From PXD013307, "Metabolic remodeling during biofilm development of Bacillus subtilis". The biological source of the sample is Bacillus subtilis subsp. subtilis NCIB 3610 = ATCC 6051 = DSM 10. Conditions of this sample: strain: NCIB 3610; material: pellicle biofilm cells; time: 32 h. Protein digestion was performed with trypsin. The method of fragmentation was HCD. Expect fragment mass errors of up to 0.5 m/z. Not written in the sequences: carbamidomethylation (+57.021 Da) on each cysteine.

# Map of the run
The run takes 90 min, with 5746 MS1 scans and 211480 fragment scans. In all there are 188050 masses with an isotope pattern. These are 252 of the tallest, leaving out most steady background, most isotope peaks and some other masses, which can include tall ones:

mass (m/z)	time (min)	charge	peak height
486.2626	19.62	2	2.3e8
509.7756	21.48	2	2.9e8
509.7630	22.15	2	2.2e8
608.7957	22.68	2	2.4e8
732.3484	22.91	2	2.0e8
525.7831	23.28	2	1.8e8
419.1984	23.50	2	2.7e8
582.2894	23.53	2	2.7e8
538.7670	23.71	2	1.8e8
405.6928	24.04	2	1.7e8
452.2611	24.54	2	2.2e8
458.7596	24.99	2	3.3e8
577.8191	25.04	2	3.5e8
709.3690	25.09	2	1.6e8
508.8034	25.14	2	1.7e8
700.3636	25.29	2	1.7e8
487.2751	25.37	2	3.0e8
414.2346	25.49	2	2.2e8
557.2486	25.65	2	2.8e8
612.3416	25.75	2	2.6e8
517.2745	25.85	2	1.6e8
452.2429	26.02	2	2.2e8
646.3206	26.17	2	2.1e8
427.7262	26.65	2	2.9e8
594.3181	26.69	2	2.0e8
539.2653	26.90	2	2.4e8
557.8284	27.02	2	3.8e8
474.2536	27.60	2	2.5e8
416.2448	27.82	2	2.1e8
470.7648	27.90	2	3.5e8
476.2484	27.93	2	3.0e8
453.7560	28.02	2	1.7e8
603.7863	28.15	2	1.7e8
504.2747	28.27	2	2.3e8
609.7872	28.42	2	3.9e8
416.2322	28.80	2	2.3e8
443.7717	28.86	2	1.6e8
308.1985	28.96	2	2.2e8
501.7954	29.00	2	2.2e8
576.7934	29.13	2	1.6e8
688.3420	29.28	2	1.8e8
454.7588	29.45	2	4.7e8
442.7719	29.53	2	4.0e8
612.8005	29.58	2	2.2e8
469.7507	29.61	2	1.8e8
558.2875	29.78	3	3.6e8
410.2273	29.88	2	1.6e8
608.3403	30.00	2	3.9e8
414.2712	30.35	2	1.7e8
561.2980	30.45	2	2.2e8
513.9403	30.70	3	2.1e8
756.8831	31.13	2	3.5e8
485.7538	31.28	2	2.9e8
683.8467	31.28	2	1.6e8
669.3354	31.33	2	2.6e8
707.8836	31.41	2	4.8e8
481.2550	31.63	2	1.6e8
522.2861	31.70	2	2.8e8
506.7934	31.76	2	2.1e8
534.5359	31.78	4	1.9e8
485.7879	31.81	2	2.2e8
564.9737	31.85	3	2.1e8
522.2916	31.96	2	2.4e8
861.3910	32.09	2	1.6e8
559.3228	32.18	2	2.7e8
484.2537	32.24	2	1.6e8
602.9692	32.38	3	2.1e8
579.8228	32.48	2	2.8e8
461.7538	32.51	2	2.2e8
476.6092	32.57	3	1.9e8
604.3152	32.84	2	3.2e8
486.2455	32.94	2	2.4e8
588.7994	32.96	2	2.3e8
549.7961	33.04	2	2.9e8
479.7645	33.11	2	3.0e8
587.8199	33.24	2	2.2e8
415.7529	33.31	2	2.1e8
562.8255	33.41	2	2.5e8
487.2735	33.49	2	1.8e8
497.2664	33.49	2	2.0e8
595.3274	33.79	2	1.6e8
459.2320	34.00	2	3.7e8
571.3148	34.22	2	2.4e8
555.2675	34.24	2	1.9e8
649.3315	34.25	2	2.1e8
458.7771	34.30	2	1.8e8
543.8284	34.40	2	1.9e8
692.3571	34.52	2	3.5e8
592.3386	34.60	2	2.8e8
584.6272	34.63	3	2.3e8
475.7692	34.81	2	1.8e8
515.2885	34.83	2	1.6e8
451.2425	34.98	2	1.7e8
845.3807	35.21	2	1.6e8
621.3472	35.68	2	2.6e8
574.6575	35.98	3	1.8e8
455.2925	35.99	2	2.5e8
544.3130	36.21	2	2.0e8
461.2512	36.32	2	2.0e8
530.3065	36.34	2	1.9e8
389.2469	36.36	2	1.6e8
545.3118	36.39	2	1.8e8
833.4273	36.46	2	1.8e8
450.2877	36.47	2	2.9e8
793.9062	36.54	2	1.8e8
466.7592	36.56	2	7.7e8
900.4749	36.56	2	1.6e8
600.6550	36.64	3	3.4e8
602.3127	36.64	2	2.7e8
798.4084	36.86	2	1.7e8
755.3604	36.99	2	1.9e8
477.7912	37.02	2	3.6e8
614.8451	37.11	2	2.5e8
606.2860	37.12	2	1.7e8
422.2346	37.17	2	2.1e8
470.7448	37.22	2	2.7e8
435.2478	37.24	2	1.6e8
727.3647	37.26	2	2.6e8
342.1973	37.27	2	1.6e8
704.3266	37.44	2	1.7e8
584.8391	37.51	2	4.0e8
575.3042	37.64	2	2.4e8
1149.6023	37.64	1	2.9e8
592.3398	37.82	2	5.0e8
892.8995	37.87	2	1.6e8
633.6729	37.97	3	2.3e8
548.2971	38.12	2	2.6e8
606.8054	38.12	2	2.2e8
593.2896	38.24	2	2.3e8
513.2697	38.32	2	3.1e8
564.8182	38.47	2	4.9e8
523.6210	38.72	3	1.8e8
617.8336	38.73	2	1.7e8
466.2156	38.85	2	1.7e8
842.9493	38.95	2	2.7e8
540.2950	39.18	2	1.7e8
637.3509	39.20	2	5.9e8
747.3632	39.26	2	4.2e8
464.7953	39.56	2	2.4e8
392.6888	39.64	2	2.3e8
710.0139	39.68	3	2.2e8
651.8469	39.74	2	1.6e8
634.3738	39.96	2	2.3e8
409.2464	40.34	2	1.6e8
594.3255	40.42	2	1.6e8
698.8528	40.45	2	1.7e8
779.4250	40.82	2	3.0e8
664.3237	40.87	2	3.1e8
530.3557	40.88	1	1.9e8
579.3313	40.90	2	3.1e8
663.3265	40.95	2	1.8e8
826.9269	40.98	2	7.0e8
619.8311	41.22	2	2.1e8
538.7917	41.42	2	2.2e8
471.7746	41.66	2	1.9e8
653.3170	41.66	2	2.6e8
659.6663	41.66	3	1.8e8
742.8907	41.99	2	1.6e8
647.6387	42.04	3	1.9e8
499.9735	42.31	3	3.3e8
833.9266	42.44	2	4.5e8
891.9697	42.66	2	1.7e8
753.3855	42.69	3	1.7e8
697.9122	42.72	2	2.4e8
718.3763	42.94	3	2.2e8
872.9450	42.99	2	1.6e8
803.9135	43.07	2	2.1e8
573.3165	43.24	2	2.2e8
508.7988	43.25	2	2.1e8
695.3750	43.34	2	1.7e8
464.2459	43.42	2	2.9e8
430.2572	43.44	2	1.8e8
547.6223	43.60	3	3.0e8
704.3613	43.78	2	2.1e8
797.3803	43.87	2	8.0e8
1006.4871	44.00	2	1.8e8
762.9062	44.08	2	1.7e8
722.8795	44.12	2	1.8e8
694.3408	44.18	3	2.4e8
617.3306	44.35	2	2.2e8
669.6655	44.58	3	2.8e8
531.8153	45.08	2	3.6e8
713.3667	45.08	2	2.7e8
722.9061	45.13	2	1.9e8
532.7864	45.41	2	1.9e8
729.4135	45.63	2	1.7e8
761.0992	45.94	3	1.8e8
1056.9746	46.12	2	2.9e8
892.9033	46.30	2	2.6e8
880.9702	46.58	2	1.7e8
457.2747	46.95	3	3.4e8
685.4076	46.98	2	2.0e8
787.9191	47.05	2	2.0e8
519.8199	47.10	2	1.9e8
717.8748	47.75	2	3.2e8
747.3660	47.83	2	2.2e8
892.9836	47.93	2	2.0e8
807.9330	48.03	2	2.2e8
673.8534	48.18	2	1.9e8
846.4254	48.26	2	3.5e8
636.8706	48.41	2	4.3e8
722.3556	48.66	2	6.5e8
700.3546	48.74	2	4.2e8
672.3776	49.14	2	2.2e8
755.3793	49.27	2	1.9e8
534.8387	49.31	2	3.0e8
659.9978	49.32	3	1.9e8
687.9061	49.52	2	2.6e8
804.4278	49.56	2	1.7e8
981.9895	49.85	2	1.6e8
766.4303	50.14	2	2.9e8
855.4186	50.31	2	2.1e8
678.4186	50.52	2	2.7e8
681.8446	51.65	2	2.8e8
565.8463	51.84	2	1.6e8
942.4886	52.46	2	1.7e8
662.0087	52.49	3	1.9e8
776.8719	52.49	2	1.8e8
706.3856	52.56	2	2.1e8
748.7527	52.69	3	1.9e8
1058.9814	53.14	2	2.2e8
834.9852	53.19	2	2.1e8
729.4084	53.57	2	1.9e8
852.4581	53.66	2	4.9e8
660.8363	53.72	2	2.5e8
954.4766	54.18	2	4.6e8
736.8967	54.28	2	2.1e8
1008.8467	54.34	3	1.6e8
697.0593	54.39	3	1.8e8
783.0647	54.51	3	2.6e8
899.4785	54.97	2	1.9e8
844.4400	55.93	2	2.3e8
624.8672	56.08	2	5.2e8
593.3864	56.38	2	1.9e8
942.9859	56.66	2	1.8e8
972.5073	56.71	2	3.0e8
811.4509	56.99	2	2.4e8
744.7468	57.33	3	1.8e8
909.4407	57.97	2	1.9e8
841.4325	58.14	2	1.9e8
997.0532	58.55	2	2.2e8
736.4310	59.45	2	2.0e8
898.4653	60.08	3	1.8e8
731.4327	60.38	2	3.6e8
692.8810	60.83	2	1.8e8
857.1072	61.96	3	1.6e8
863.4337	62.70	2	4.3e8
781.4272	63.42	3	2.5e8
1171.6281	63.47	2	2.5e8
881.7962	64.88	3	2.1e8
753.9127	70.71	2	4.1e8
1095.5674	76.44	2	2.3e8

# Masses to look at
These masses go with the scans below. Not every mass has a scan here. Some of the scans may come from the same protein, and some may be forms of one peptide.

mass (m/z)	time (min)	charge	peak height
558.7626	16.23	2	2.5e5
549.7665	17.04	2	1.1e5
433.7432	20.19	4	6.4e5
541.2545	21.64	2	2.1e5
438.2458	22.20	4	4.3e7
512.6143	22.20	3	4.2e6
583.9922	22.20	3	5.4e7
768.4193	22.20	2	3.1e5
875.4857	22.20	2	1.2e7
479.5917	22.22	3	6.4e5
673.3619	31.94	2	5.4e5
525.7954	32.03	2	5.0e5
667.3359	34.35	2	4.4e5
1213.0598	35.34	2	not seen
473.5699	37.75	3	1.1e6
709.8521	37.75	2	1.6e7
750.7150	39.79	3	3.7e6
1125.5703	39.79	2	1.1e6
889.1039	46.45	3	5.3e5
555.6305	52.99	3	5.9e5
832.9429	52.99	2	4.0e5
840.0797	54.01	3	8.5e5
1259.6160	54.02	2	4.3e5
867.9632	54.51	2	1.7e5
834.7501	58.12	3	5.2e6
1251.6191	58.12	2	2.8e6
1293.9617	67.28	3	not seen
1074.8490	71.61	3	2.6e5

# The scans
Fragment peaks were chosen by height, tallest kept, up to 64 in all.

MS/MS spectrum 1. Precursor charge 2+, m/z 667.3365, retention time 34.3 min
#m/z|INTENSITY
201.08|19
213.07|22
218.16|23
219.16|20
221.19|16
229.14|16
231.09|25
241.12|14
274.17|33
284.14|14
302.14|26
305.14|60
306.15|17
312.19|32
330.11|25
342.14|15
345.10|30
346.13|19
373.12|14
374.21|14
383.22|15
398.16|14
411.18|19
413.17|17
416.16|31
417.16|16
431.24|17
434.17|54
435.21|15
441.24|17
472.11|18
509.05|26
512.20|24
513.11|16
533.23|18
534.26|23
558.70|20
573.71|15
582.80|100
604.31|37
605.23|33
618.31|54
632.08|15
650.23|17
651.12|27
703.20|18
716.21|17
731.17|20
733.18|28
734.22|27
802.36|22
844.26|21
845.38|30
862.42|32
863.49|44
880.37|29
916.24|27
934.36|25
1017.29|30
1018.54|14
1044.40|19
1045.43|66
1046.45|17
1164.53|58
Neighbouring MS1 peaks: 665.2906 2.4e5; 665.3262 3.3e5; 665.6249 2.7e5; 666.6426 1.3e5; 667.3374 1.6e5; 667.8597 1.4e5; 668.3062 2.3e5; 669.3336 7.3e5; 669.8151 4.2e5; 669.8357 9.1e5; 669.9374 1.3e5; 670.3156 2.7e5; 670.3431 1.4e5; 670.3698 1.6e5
Fragment annotation: 218.16 y2 +AK | 305.14 y3 +S | 434.17 y4 +E | 533.23 y5 +V | 604.31 y6 +A | 862.42 y8 +EE | 472.11 b5 | 201.08 y2-17 | 416.16 y4-18 | 845.38 y8-17 | 383.22 b4-18 | 373.12 a4 | 435.21 y4 M+1
Suggested sequence: VAFT[Dehydrated]AEEAVESAK (confidence 0.80) or anything else (confidence 0.20)
From: Succinate--CoA ligase [ADP-forming] subunit beta (sucC, P80886), if the peptide is right

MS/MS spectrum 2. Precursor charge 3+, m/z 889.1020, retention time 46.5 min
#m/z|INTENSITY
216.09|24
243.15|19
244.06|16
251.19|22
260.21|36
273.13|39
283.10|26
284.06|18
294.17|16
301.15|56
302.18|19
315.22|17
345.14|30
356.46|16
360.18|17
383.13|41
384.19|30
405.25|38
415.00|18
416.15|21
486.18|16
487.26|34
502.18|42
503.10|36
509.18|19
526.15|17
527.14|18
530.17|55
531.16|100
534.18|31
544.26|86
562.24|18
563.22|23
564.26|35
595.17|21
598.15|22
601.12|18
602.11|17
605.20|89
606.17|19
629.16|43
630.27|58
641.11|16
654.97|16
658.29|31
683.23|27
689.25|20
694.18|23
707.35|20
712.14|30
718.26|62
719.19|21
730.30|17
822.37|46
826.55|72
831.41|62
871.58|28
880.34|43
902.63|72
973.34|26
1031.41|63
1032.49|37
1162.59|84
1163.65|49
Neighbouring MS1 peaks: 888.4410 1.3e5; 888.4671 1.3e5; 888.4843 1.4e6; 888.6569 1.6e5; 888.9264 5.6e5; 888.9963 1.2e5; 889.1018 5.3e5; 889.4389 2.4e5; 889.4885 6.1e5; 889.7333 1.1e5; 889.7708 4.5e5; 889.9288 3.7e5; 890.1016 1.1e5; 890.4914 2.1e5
Fragment annotation: 294.17 y2 +FK | 595.17 y5 +TEA | 598.15 y11^2+ | 654.97 y13^2+ +GG | 683.23 y14^2+ +G | 301.15 b2 +HY | 544.26 b5 +GGE | 641.11 b6 +P | 712.14 b7 +A | 826.55 b8 +N | 973.34 b9 +F | 487.26 b9^2+ | 658.29 b20^3+ | 283.10 b2-18 | 526.15 b5-18 | 273.13 a2 | 694.18 y6 or b7-18 | 822.37 y7 or b17^2+
Suggested sequence: HYGGEPANFLDVGGGATAEKVTEAFK (confidence 0.99)
From: Succinate--CoA ligase [ADP-forming] subunit beta (sucC, P80886)

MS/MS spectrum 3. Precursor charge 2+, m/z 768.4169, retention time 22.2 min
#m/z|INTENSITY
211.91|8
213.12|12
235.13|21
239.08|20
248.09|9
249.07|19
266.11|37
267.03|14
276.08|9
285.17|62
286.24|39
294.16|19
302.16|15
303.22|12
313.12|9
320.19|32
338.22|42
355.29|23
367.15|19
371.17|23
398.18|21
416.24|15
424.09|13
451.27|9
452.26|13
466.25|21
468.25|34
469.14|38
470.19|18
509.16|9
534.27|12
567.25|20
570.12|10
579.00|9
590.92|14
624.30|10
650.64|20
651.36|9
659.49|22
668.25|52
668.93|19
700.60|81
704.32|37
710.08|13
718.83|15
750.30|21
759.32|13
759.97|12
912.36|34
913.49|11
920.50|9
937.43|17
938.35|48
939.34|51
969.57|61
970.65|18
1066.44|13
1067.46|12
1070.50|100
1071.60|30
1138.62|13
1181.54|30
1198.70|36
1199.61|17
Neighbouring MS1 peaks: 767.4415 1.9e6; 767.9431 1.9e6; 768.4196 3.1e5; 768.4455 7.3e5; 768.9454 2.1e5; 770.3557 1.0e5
Fragment annotation: 303.22 y2 +KR | 416.24 y3 +I | 700.60 y6 +GQV | 912.36 y8 +PD | 969.57 y9 +G | 1070.50 y10 +T | 1198.70 y11 +Q | 668.25 y12^2+ +H | 338.22 b3 +VTH | 466.25 b4 +Q | 567.25 b5 +T | 624.30 b6 +G | 285.17 y2-18 | 320.19 b3-18 | 704.32 b7-17 | 759.32 prec-18^2+ | 913.49 y8 M+1 | 970.65 y9 M+1 | 1071.60 y10 M+1 | 1199.61 y11 M+1
Suggested sequence: VTHQTGPDGQVIKR (confidence 0.99)
From: Succinate--CoA ligase [ADP-forming] subunit beta (sucC, P80886)

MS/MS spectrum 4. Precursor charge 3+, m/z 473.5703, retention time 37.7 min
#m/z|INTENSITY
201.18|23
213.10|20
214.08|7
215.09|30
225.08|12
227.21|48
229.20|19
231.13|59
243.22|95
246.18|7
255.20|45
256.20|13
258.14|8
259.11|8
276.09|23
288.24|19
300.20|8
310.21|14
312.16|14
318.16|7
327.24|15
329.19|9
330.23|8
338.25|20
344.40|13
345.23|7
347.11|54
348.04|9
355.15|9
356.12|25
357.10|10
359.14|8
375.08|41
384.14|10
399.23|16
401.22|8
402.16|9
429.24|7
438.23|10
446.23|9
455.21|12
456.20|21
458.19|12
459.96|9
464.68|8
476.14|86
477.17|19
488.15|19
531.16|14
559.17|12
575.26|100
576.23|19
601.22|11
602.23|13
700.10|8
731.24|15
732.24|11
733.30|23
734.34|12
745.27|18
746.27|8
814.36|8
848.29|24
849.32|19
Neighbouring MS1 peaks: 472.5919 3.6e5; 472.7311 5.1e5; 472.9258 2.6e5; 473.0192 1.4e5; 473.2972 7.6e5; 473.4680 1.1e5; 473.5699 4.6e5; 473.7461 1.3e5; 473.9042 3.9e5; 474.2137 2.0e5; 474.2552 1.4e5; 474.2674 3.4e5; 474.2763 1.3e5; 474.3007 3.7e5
Fragment annotation: 276.09 y2 +TR | 347.11 y3 +A | 476.14 y4 +E | 575.26 y5 +V | 288.24 y5^2+ | 375.08 b3 +CDV | 488.15 b4 +I | 559.17 b5 +A | 745.27 b7 +EG | 258.14 y2-18 | 259.11 y2-17 | 458.19 y4-18 | 531.16 a5 | 477.17 y4 M+1 | 576.23 y5 M+1 | 746.27 b7 M+1
Suggested sequence: CDVIAEGVVEATR (confidence 0.99)
From: Succinate--CoA ligase [ADP-forming] subunit beta (sucC, P80886)

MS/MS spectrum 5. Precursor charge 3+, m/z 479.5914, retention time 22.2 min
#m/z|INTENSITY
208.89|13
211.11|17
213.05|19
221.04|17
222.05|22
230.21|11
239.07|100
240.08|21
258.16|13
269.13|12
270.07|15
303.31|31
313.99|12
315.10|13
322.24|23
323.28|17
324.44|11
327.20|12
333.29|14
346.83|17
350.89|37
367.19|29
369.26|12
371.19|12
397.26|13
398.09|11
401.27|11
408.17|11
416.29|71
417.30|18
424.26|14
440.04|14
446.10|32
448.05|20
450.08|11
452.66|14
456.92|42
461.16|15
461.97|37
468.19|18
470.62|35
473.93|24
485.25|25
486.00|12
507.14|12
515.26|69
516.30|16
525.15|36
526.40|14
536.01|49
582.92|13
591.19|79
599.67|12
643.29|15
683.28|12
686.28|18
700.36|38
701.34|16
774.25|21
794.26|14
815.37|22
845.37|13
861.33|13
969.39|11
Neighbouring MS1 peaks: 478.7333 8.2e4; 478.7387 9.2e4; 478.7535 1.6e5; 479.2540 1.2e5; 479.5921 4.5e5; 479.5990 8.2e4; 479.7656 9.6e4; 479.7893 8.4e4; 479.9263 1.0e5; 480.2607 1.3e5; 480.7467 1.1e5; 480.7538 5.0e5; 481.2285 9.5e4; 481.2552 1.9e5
Against scan 3, the neutral mass is about 99.07 Da lighter. The two peak together, so the shorter may have broken off the longer in the ion source. The peaks in common include that scan's y2, y3, y6 and y9. Moved by the same mass: scan 3's b3 to 239.07 (b2 here), b4 to 367.19 (b3 here), b5 to 468.19 (b4 here), b6 to 525.15 (b5 here).
Fragment annotation: 303.31 y2 +KR | 416.29 y3 +I | 515.26 y4 +V | 643.29 y5 +Q | 700.36 y6 +G | 350.89 y6^2+ | 815.37 y7 +D | 408.17 y7^2+ | 456.92 y8^2+ +P | 969.39 y9 +G | 485.25 y9^2+ | 536.01 y10^2+ +T | 446.10 y12^3+ +HQ | 239.07 b2 +TH | 367.19 b3 +Q | 468.19 b4 +T | 525.15 b5 +G | 369.26 b7^2+ +PD | 794.26 b8 +G | 461.97 b9^2+ +Q | 221.04 b2-18 | 450.08 b4-18 | 507.14 b5-18 | 211.11 a2 | 417.30 y3 M+1 | 516.30 y4 M+1 | 701.34 y6 M+1
Suggested sequence: THQTGPDGQVIKR (confidence 0.99)
From: Succinate--CoA ligase [ADP-forming] subunit beta (sucC, P80886)

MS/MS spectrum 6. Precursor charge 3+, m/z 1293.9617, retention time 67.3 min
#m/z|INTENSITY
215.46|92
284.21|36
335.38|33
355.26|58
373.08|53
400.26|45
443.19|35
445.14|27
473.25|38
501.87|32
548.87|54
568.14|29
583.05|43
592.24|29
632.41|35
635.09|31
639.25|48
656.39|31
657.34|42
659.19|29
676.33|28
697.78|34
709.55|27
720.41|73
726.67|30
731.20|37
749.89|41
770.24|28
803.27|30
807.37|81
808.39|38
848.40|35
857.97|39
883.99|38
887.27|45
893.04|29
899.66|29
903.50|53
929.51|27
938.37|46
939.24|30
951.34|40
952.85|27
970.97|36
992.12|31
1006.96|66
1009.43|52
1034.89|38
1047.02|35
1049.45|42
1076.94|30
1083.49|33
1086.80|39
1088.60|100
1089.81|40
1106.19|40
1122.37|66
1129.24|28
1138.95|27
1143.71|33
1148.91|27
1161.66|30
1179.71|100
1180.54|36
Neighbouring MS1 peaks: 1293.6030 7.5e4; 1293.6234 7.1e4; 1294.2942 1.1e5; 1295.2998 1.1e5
Fragment annotation: 373.08 y3 +IIK | 720.41 y6 +TMD | 807.37 y7 +S | 938.37 y8 +M | 1009.43 y9 +A | 1122.37 y10 +L | 1179.71 y11 +G | 1076.94 y21^2+ | 443.19 b4 | 1049.45 b9 | 893.04 b16^2+ | 1006.96 b18^2+ +NI | 1034.89 b19^2+ +G | 1161.66 y11-18 | 803.27 b7-18 | 808.39 y7 M+1 | 939.24 y8 M+1
Suggested sequence: EIEASKYDLSYISLDGNIGCMVNGAGLAMSTMDIIK (confidence 0.90)
From: Succinate--CoA ligase [ADP-forming] subunit beta (sucC, P80886)

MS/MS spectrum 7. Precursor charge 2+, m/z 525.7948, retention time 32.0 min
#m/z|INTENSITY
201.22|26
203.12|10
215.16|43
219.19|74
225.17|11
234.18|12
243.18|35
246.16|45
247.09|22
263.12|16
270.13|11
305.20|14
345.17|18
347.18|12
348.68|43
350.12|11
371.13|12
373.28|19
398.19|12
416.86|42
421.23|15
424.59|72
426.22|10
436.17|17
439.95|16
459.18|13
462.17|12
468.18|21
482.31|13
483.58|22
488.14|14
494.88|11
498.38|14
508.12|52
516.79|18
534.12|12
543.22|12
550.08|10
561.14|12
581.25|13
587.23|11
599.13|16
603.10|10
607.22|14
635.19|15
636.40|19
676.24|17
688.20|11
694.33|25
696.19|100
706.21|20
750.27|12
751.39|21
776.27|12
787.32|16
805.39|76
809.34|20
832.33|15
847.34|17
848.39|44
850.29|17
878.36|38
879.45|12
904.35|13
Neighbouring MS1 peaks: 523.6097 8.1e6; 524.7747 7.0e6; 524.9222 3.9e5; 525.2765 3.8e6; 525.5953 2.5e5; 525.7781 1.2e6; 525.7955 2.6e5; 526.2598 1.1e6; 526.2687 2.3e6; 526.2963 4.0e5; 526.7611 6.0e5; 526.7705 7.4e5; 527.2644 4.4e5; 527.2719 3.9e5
Fragment annotation: 246.16 y2 +VK | 345.17 y3 +V | 508.12 y4 +Y | 607.22 y5 +V | 694.33 y6 +S | 850.29 y8 +S[Dehydrated]S | 482.31 y9^2+ +L | 270.13 b3 +SLS[Dehydrated] | 543.22 b6 +SSV | 706.21 b7 +Y | 805.39 b8 +V | 904.35 b9 +V | 787.32 b8-18 | 426.22 b5-18 or y8^2+ | 516.79 prec-18^2+
Suggested sequence: SLS[Dehydrated]SSVYVVK (confidence 0.40) or SLSS[Dehydrated]SVYVVK (confidence 0.35) or SLSSS[Dehydrated]VYVVK (confidence 0.15)
The doubt is over which residue is modified.
From: Succinate--CoA ligase [ADP-forming] subunit beta (sucC, P80886)

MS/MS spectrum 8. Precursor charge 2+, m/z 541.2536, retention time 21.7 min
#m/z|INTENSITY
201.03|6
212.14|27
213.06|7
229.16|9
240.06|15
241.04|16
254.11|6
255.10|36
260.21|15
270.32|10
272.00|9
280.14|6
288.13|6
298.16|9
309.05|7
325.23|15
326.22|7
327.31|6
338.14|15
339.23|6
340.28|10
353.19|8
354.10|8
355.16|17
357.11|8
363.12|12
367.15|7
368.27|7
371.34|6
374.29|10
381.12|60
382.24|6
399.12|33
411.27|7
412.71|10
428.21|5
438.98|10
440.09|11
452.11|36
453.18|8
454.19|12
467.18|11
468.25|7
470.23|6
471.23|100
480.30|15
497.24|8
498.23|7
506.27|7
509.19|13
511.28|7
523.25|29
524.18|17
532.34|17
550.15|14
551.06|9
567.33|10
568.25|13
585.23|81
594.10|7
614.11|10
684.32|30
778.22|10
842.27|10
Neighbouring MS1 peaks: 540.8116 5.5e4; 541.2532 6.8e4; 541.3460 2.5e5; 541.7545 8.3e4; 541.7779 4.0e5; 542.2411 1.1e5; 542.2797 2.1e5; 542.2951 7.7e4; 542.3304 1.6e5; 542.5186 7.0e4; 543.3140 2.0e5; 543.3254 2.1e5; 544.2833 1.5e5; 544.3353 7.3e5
Fragment annotation: 467.18 y3 +EYR | 614.11 y4 +M[Oxidation] | 842.27 y6 +DI | 240.06 b2 +[Gln->pyro-Glu]-QK | 355.16 b3 +D | 212.14 a2 | 338.14 y2 or b3-17 | 532.34 prec-18^2+
Suggested sequence: [Gln->pyro-Glu]-QKDIM[Oxidation]EYR (confidence 0.90)
From: Succinate--CoA ligase [ADP-forming] subunit beta (sucC, P80886)

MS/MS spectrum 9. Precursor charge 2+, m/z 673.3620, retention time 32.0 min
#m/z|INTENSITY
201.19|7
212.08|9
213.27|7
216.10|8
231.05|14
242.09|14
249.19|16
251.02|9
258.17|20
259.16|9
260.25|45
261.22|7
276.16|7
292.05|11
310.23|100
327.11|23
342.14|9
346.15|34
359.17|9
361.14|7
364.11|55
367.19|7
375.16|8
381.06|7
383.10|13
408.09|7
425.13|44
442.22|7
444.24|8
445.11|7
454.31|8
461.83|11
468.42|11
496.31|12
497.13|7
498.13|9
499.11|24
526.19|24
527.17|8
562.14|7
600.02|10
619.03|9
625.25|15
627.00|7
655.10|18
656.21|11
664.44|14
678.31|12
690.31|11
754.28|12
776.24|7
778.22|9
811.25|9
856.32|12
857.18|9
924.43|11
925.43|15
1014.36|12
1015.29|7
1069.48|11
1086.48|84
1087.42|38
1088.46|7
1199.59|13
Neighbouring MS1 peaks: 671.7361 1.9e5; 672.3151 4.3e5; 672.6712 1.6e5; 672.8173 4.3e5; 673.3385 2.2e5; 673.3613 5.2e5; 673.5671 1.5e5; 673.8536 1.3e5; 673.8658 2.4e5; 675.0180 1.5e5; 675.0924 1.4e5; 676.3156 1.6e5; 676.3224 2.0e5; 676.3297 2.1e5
Fragment annotation: 260.25 y2 +IK | 375.16 y3 +D | 361.14 y6^2+ +EGC | 383.10 b3 +RLL | 496.31 b4 +I | 625.25 b5 +E | 754.28 b6 +E | 811.25 b7 +G | 1086.48 b9 +CD | 1199.59 b10 +I | 1069.48 b9-17 | 468.42 a4 | 242.09 a2 or y2-18 | 664.44 prec-18^2+ | 1087.42 b9 M+1
Suggested sequence: RLLIEEGCDIK (confidence 0.99)
From: Succinate--CoA ligase [ADP-forming] subunit beta (sucC, P80886)

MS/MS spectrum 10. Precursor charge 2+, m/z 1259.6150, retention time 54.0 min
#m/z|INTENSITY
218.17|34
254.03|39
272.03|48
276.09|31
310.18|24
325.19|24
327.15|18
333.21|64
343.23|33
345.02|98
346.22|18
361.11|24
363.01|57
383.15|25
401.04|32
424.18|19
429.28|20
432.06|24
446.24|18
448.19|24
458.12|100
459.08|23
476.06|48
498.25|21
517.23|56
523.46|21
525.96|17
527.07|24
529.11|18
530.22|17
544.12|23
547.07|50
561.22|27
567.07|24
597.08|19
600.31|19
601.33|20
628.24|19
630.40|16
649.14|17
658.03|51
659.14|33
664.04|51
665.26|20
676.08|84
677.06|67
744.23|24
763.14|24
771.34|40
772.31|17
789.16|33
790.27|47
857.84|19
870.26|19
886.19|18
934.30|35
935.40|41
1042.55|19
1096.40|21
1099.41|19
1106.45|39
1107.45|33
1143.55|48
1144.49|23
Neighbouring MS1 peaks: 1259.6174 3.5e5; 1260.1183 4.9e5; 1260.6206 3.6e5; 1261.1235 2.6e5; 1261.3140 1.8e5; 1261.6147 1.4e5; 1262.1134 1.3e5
Fragment annotation: 218.17 y2 +AK | 333.21 y3 +D | 446.24 y4 +L | 517.23 y5 +A | 664.04 y6 +M[Oxidation] | 763.14 y7 +V | 934.30 y9 +GN | 1106.45 y11 +GD | 276.09 b2 +DC | 363.01 b3 +S | 476.06 b4 +I | 547.07 b5 +A | 676.08 b6 +E | 789.16 b7 +I | 345.02 b3-18 | 458.12 b4-18 | 529.11 b5-18 | 771.34 b7-18 | 886.19 b8-17 | 1096.40 b10-17 | 448.19 a4 | 459.08 b4-18 M+1 | 772.31 b7-18 M+1 | 1107.45 y11 M+1
Suggested sequence: DCSIAEINPLVVTGDGNVM[Oxidation]ALDAK (confidence 0.99)
From: Succinate--CoA ligase [ADP-forming] subunit beta (sucC, P80886)

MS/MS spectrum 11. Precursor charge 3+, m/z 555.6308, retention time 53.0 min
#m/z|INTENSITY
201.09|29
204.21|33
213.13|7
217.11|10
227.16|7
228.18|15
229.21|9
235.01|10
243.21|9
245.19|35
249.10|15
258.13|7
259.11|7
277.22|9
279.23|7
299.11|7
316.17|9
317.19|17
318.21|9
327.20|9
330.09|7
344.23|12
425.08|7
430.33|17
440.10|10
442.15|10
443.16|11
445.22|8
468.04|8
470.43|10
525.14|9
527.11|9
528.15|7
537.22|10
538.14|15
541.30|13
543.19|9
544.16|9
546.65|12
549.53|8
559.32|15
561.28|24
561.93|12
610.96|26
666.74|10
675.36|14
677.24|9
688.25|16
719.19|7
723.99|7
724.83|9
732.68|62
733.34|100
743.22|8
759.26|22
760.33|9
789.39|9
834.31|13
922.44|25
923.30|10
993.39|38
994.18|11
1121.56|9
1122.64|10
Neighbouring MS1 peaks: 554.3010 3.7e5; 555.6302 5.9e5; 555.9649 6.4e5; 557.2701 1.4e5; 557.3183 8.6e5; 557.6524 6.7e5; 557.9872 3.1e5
Fragment annotation: 204.21 y2 +GK | 317.19 y3 +L | 430.33 y4 +L | 559.32 y5 +E | 688.25 y6 +E | 759.26 y7 +A | 922.44 y8 +Y | 993.39 y9 +A | 1121.56 y10 +K | 561.28 y10^2+ | 610.96 y11^2+ +V | 733.34 y13^2+ +DE | 789.39 y14^2+ +L | 201.09 b2 +SL | 316.17 b3 +D | 445.22 b4 +E | 544.16 b5 +V | 743.22 b7 +KA | 541.30 y5-18 | 723.99 y13-18^2+ | 760.33 y7 M+1 | 923.30 y8 M+1
Suggested sequence: SLDEVKAYAEELLGK (confidence 0.99)
From: Succinate--CoA ligase [ADP-forming] subunit beta (sucC, P80886)

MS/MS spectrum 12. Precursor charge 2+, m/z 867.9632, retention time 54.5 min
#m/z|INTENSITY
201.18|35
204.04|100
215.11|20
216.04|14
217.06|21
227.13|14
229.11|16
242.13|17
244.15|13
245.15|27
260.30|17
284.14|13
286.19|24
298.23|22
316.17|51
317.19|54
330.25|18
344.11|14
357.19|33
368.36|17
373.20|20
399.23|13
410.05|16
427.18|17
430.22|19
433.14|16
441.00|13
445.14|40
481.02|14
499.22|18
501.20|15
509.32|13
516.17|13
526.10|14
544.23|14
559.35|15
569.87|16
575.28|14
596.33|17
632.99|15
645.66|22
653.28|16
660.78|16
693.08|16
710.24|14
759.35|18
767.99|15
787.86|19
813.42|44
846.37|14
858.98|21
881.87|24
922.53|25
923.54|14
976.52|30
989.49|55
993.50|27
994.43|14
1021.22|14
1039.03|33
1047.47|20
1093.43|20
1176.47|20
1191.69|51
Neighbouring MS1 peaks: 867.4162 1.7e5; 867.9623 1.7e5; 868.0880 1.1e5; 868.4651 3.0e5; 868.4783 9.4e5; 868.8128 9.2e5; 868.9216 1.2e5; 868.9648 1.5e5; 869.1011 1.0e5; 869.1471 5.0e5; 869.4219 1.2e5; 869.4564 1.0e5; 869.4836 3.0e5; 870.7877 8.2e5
Relative to scan 11, the neutral mass is about 70.04 Da heavier. Recurring here: scan 11's b5, y2, y3, y4, y5, y7, y8 and y9. Moved by the same mass, divided by the ion's charge: that scan's b7 to 813.42, y10 to 1191.69, y10^2+ to 596.33, y13^2+ to 767.99.
Fragment annotation: 204.04 y2 +GK | 317.19 y3 +L | 430.22 y4 +L | 559.35 y5 +E | 759.35 y7 +AE | 922.53 y8 +Y | 993.50 y9 +A | 1191.69 y10 +K[Butyryl] | 596.33 y10^2+ | 767.99 y13^2+ +DEV | 201.18 b2 +SL | 316.17 b3 +D | 445.14 b4 +E | 544.23 b5 +V | 813.42 b7 +K[Butyryl]A | 976.52 b8 +Y | 1047.47 b9 +A | 1176.47 b10 +E | 427.18 b4-18 | 516.17 a5 | 858.98 prec-18^2+ | 923.54 y8 M+1 | 994.43 y9 M+1
Suggested sequence: SLDEVK[Butyryl]AYAEELLGK (confidence 0.85) or anything else (confidence 0.15)
From: Succinate--CoA ligase [ADP-forming] subunit beta (sucC, P80886)

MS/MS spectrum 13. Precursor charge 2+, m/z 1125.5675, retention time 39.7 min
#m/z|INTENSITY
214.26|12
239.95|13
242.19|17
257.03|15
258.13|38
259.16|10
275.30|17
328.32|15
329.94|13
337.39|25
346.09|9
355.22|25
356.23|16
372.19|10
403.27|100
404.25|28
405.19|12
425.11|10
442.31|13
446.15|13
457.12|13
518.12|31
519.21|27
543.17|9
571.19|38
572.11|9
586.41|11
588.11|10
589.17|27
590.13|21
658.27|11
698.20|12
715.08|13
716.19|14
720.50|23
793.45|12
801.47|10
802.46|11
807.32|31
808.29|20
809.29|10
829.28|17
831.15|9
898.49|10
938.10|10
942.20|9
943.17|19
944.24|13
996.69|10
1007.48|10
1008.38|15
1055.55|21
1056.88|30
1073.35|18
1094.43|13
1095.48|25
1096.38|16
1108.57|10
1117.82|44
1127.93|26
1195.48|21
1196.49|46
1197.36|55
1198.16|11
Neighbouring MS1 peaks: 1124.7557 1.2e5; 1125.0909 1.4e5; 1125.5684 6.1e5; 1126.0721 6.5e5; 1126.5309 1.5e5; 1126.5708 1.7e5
Fragment annotation: 275.30 y2 +QK | 346.09 y3 +A | 403.27 y4 +G | 518.12 y5 +D | 589.17 y6 +A | 720.50 y7 +M | 807.32 y8 +S | 1007.48 y10 +AE | 1094.43 y11 +S | 1195.48 y12 +T | 242.19 b2 +KI | 355.22 b3 +L | 442.31 b4 +S | 571.19 b5 +E | 658.27 b6 +S | 1055.55 b10 | 257.03 y2-18 | 258.13 y2-17 | 425.11 b4-17 | 698.20 b7-17 | 214.26 a2 | 404.25 y4 M+1 | 572.11 b5 M+1 | 808.29 y8 M+1
Suggested sequence: KILSESGLNITSAESMADGAQK (confidence 0.99)
From: Succinate--CoA ligase [ADP-forming] subunit beta (sucC, P80886)

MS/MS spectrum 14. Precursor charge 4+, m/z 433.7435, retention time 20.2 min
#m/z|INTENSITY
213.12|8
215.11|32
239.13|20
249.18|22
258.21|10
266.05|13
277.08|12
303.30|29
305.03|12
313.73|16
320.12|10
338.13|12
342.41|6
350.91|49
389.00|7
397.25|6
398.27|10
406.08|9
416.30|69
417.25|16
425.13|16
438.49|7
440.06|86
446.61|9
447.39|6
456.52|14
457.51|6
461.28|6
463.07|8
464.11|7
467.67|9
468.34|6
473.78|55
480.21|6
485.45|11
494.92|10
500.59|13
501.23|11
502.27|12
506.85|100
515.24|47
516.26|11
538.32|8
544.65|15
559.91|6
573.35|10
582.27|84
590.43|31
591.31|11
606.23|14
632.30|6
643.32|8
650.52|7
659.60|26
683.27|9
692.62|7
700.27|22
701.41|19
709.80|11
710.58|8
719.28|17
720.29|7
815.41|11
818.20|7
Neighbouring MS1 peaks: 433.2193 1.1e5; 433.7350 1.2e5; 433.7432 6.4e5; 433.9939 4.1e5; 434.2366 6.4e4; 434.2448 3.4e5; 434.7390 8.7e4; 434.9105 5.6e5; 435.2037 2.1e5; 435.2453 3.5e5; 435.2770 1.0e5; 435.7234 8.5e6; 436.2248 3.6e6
Fragment annotation: 303.30 y2 +KR | 416.30 y3 +I | 515.24 y4 +V | 643.32 y5 +Q | 700.27 y6 +G | 350.91 y6^2+ | 815.41 y7 +D | 305.03 y8^3+ +P | 485.45 y9^2+ +G | 709.80 y13^2+ | 473.78 y13^3+ | 506.85 y14^3+ +V | 215.11 b2 +TL | 397.25 b4 +VT[Dehydrated] | 398.27 y3-18 | 417.25 y3 M+1
Suggested sequence: TLVT[Dehydrated]HQTGPDGQVIKR (confidence 0.40) or TLVTHQT[Dehydrated]GPDGQVIKR (confidence 0.40) or anything else (confidence 0.20)
The doubt is over which residue is modified.
From: Succinate--CoA ligase [ADP-forming] subunit beta (sucC, P80886), if the peptide is right

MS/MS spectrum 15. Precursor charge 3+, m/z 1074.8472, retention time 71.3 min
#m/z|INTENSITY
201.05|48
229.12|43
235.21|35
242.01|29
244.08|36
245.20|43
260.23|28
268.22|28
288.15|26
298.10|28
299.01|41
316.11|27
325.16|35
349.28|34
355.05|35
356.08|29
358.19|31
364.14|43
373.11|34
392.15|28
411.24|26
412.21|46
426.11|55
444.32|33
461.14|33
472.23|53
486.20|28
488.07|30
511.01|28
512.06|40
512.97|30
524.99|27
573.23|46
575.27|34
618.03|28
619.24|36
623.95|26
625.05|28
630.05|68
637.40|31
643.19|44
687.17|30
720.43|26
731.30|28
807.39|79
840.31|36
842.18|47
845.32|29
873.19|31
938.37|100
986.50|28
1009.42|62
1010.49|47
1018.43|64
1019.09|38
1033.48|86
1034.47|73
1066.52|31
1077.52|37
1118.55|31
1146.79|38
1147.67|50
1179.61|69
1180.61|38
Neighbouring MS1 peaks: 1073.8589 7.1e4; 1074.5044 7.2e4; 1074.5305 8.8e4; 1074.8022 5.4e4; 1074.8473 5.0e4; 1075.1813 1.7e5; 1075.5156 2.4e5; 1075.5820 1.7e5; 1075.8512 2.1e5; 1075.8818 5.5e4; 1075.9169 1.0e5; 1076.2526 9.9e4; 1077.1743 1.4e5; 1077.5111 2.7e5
Against scan 6, this peptide measures about 657.34 Da lighter. Recurring here: scan 6's y3, y6, y7, y8, y9 and y11. Moved by the same mass: that scan's b9 to 392.15 (b3 here).
Fragment annotation: 260.23 y2 +IK | 373.11 y3 +I | 619.24 y5 +MD | 720.43 y6 +T | 807.39 y7 +S | 938.37 y8 +M | 1009.42 y9 +A | 1179.61 y11 +GL | 392.15 b3 +YDL | 461.14 b4-18 | 364.14 a3 | 1010.49 y9 M+1 | 1180.61 y11 M+1
Suggested sequence: YDLSYISLDGNIGCMVNGAGLAMSTMDIIK (confidence 0.90)
From: Succinate--CoA ligase [ADP-forming] subunit beta (sucC, P80886)

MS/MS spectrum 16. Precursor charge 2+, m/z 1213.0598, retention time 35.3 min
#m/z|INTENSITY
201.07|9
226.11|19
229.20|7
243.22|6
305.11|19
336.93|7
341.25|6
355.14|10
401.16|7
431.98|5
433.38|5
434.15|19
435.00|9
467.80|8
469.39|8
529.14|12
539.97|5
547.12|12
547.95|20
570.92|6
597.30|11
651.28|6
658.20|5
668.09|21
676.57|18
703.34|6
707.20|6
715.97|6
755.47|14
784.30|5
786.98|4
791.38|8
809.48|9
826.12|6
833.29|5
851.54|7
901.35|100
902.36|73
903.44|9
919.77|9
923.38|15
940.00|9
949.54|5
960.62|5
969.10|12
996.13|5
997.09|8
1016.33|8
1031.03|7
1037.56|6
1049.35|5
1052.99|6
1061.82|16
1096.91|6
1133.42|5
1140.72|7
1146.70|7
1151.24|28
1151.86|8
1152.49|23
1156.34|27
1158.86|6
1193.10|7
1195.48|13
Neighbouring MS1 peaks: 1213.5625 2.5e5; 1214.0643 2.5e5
Fragment annotation: 305.11 y3 +ASK | 434.15 y4 +E | 547.12 y5 +I | 901.35 y8 +PKE | 1016.33 y9 +D | 809.48 y14^2+ | 969.10 y16^2+ +YR | 229.20 b2 +DI | 923.38 b7 | 1151.24 b9 +LD | 940.00 b15^2+ | 529.14 y5-18 | 658.20 y6-18 | 791.38 b6-17 | 1133.42 b9-18 | 201.07 a2 | 902.36 y8 M+1
Suggested sequence: DIMEYRDLDEEDPKEIEASK (confidence 0.99)
From: Succinate--CoA ligase [ADP-forming] subunit beta (sucC, P80886)

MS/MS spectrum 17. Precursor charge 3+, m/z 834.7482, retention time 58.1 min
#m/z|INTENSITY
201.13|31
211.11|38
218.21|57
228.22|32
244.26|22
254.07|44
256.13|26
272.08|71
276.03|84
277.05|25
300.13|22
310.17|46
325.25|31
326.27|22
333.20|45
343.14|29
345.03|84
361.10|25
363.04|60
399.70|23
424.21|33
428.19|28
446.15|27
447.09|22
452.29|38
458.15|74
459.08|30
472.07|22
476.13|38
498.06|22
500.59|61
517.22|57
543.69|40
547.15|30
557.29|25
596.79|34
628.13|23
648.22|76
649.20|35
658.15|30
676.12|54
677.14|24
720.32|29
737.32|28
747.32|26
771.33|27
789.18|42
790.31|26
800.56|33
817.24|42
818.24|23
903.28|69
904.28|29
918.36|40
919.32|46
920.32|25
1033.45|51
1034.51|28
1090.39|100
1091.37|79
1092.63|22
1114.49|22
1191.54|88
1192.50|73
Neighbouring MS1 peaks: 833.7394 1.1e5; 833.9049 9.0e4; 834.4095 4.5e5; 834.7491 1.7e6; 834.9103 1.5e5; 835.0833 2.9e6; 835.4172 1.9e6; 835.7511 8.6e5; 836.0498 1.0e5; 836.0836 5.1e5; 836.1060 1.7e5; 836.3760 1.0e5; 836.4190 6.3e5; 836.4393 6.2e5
Relative to scan 10, the neutral mass is about 15.99 Da lighter. Recurring here: that scan's b4, b5, b6, b7, y2, y3, y4 and y5. Moved by the same mass: that scan's y6 to 648.22, y7 to 747.32, y9 to 918.36, y11 to 1090.39.
Fragment annotation: 218.21 y2 +AK | 333.20 y3 +D | 446.15 y4 +L | 517.22 y5 +A | 648.22 y6 +M | 747.32 y7 +V | 918.36 y9 +GN | 1033.45 y10 +D | 1090.39 y11 +G | 1191.54 y12 +T | 800.56 y16^2+ | 1114.49 y22^2+ | 276.03 b2 +DC | 363.04 b3 +S | 476.13 b4 +I | 547.15 b5 +A | 676.12 b6 +E | 789.18 b7 +I | 903.28 b8 +N | 557.29 b10^2+ +PL | 428.19 y4-18 | 345.03 b3-18 | 658.15 b6-18 | 771.33 b7-18 | 649.20 y6 M+1 | 677.14 b6 M+1 | 790.31 b7 M+1 | 904.28 b8 M+1 | 1034.51 y10 M+1 | 1091.37 y11 M+1 | 1192.50 y12 M+1
Suggested sequence: DCSIAEINPLVVTGDGNVMALDAK (confidence 0.99)
From: Succinate--CoA ligase [ADP-forming] subunit beta (sucC, P80886)

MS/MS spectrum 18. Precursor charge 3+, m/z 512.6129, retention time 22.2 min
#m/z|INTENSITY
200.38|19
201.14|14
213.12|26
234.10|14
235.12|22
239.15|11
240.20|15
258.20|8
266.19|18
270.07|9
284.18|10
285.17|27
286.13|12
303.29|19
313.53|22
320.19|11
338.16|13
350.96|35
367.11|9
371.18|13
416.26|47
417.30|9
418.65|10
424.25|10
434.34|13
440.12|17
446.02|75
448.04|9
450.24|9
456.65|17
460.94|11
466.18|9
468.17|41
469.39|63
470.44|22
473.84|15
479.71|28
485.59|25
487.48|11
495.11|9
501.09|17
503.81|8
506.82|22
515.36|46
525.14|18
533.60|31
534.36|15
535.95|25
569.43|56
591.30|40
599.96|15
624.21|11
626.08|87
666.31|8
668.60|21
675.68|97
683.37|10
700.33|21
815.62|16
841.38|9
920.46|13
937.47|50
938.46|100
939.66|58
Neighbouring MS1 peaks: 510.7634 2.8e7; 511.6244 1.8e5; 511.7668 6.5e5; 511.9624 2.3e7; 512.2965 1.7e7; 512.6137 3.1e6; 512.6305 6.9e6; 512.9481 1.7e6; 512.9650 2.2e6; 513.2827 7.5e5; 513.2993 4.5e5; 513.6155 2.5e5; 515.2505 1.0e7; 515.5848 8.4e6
Same neutral mass as scan 3, in a different charge state and at about the same time. Recurring here: scan 3's b3, b4, b6, y2, y3, y6 and y12^2+.
Fragment annotation: 303.29 y2 +KR | 416.26 y3 +I | 515.36 y4 +V | 700.33 y6 +GQ | 350.96 y6^2+ | 815.62 y7 +D | 456.65 y8^2+ +P | 485.59 y9^2+ +G | 535.95 y10^2+ +T | 599.96 y11^2+ +Q | 668.60 y12^2+ +H | 446.02 y12^3+ | 338.16 b3 +VTH | 466.18 b4 +Q | 284.18 b5^2+ +T | 624.21 b6 +G | 418.65 b8^2+ +PD | 285.17 y2-18 | 683.37 y6-17 | 320.19 b3-18 | 506.82 prec-18^3+ | 417.30 y3 M+1
Suggested sequence: VTHQTGPDGQVIKR (confidence 0.99)
From: Succinate--CoA ligase [ADP-forming] subunit beta (sucC, P80886)

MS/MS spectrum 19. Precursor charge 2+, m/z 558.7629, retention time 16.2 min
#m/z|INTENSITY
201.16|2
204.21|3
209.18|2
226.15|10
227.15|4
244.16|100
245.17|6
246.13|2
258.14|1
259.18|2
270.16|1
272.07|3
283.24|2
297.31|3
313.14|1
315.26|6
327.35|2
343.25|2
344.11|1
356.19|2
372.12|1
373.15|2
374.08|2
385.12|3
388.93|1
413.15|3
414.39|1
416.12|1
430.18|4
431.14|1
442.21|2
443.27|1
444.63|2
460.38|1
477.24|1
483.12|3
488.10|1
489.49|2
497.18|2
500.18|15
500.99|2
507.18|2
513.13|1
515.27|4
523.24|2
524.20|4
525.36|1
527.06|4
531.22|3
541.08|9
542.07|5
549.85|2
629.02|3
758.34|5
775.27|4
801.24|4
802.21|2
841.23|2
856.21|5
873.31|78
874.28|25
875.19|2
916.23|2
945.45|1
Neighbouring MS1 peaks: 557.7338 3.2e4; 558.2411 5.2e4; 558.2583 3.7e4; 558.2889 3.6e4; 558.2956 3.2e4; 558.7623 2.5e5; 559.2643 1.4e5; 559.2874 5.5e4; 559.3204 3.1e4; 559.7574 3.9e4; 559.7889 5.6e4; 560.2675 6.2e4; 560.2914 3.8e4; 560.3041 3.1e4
Fragment annotation: 272.07 b2 +RD | 385.12 b3 +L | 500.18 b4 +D | 758.34 b6 +EE | 873.31 b7 +D | 226.15 y2-18 | 483.12 b4-17 | 856.21 b7-17 | 244.16 y2 or a2 | 549.85 prec-18^2+ | 500.99 b4 M+1 | 874.28 b7 M+1
Suggested sequence: RDLDEEDPK (confidence 0.99)
From: Succinate--CoA ligase [ADP-forming] subunit beta (sucC, P80886)

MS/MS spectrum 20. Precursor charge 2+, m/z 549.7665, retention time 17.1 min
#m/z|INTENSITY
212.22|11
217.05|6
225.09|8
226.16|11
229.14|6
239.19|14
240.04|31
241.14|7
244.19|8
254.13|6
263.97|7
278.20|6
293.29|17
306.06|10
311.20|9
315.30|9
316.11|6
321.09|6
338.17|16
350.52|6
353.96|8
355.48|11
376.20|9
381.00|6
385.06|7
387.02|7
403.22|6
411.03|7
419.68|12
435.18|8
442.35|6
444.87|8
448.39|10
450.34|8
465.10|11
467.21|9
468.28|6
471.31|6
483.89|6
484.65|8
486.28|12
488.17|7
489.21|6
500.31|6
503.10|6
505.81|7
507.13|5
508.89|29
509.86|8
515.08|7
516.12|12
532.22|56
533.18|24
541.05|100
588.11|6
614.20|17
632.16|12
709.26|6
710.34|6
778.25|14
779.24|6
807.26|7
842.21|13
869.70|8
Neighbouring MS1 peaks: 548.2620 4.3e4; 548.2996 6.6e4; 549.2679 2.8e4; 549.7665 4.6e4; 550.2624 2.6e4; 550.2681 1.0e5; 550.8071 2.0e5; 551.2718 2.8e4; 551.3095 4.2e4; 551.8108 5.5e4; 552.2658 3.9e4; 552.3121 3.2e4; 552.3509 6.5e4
Relative to scan 8, this peptide measures about 17.03 Da heavier. The peaks in common include scan 8's y3, y4 and y6.
Fragment annotation: 338.17 y2 +YR | 467.21 y3 +E | 614.20 y4 +M[Oxidation] | 842.21 y6 +DI | 632.16 b5 | 321.09 y2-17 | 709.26 y5-18 | 239.19 b2-18 | 240.04 b2-17 | 229.14 a2 | 541.05 prec-18^2+
Suggested sequence: QKDIM[Oxidation]EYR (confidence 0.98)
From: Succinate--CoA ligase [ADP-forming] subunit beta (sucC, P80886)

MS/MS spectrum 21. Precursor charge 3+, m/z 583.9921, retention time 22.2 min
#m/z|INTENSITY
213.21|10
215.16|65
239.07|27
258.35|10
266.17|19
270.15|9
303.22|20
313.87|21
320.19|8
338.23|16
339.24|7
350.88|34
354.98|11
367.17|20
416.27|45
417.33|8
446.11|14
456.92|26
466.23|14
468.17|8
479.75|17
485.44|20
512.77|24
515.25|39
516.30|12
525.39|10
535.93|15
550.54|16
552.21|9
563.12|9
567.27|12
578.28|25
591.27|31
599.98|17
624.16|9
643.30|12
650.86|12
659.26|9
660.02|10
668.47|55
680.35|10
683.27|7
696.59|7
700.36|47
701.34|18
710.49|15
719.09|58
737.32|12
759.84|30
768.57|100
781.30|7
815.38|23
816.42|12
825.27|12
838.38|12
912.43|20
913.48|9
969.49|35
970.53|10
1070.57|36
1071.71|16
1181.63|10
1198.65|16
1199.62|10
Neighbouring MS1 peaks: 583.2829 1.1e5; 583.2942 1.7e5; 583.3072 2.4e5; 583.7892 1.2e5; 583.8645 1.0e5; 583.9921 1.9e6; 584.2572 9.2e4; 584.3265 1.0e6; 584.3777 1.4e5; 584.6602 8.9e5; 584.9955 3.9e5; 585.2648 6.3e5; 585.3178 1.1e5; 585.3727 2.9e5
Against scan 3, the neutral mass is about 214.14 Da heavier. The two peak together, so the shorter may have broken off the longer in the ion source. The peaks in common include scan 3's y2, y3, y6, y8, y9, y10, y11 and y12^2+. Shifted by that mass: scan 3's b3 to 552.21 (b5 here), b4 to 680.35 (b6 here), b5 to 781.30 (b7 here), b6 to 838.38 (b8 here).
Fragment annotation: 303.22 y2 +KR | 416.27 y3 +I | 515.25 y4 +V | 258.35 y4^2+ | 643.30 y5 +Q | 700.36 y6 +G | 350.88 y6^2+ | 815.38 y7 +D | 912.43 y8 +P | 456.92 y8^2+ | 969.49 y9 +G | 485.44 y9^2+ | 1070.57 y10 +T | 535.93 y10^2+ | 1198.65 y11 +Q | 599.98 y11^2+ | 668.47 y12^2+ +H | 446.11 y12^3+ | 719.09 y13^2+ +T | 479.75 y13^3+ | 768.57 y14^2+ +V | 512.77 y14^3+ | 550.54 y15^3+ +L | 215.16 b2 +TL | 552.21 b5 +VTH | 680.35 b6 +Q | 781.30 b7 +T | 838.38 b8 +G | 468.17 b9^2+ +P | 683.27 y6-17 | 417.33 y3 M+1 | 516.30 y4 M+1 | 701.34 y6 M+1 | 816.42 y7 M+1 | 913.48 y8 M+1 | 970.53 y9 M+1 | 1071.71 y10 M+1 | 1199.62 y11 M+1
Suggested sequence: TLVTHQTGPDGQVIKR (confidence 0.99)
From: Succinate--CoA ligase [ADP-forming] subunit beta (sucC, P80886)

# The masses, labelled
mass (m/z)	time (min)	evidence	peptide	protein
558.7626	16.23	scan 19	RDLDEEDPK	sucC
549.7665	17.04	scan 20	QKDIM[Oxidation]EYR	sucC
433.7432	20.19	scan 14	TLVT[Dehydrated]HQTGPDGQVIKR (only a guess)	sucC, if the peptide is right
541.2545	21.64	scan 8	[Gln->pyro-Glu]-QKDIM[Oxidation]EYR	sucC
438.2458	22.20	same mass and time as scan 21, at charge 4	TLVTHQTGPDGQVIKR	sucC
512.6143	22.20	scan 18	VTHQTGPDGQVIKR	sucC
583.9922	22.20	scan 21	TLVTHQTGPDGQVIKR	sucC
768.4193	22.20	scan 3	VTHQTGPDGQVIKR	sucC
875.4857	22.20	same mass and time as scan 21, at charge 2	TLVTHQTGPDGQVIKR	sucC
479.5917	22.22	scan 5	THQTGPDGQVIKR	sucC
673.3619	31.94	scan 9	RLLIEEGCDIK	sucC
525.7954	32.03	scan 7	SLS[Dehydrated]SSVYVVK (site uncertain)	sucC
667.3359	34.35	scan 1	VAFT[Dehydrated]AEEAVESAK (uncertain)	sucC, if the peptide is right
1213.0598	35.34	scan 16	DIMEYRDLDEEDPKEIEASK	sucC
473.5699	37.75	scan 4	CDVIAEGVVEATR	sucC
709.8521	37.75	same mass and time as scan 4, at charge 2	CDVIAEGVVEATR	sucC
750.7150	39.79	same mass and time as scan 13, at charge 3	KILSESGLNITSAESMADGAQK	sucC
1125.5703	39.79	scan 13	KILSESGLNITSAESMADGAQK	sucC
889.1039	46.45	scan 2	HYGGEPANFLDVGGGATAEKVTEAFK	sucC
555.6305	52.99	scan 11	SLDEVKAYAEELLGK	sucC
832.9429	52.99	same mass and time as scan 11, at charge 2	SLDEVKAYAEELLGK	sucC
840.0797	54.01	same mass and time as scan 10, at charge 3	DCSIAEINPLVVTGDGNVM[Oxidation]ALDAK	sucC
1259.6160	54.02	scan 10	DCSIAEINPLVVTGDGNVM[Oxidation]ALDAK	sucC
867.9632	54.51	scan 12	SLDEVK[Butyryl]AYAEELLGK	sucC
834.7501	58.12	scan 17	DCSIAEINPLVVTGDGNVMALDAK	sucC
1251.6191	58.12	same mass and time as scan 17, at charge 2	DCSIAEINPLVVTGDGNVMALDAK	sucC
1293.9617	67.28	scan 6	EIEASKYDLSYISLDGNIGCMVNGAGLAMSTMDIIK	sucC
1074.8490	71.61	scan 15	YDLSYISLDGNIGCMVNGAGLAMSTMDIIK	sucC

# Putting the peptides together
- Scans 2, 3, 4, 5, 6, 7, 8, 9, 10, 11, 12, 13, 15, 16, 17, 18, 19, 20 and 21: 15 peptides of Succinate--CoA ligase [ADP-forming] subunit beta (sucC, P80886). These scans cover residues 37-46, 65-105, 192-215, 226-303, 325-337 and 359-380 of its 385 residues. Scans 1 and 14 may belong here too.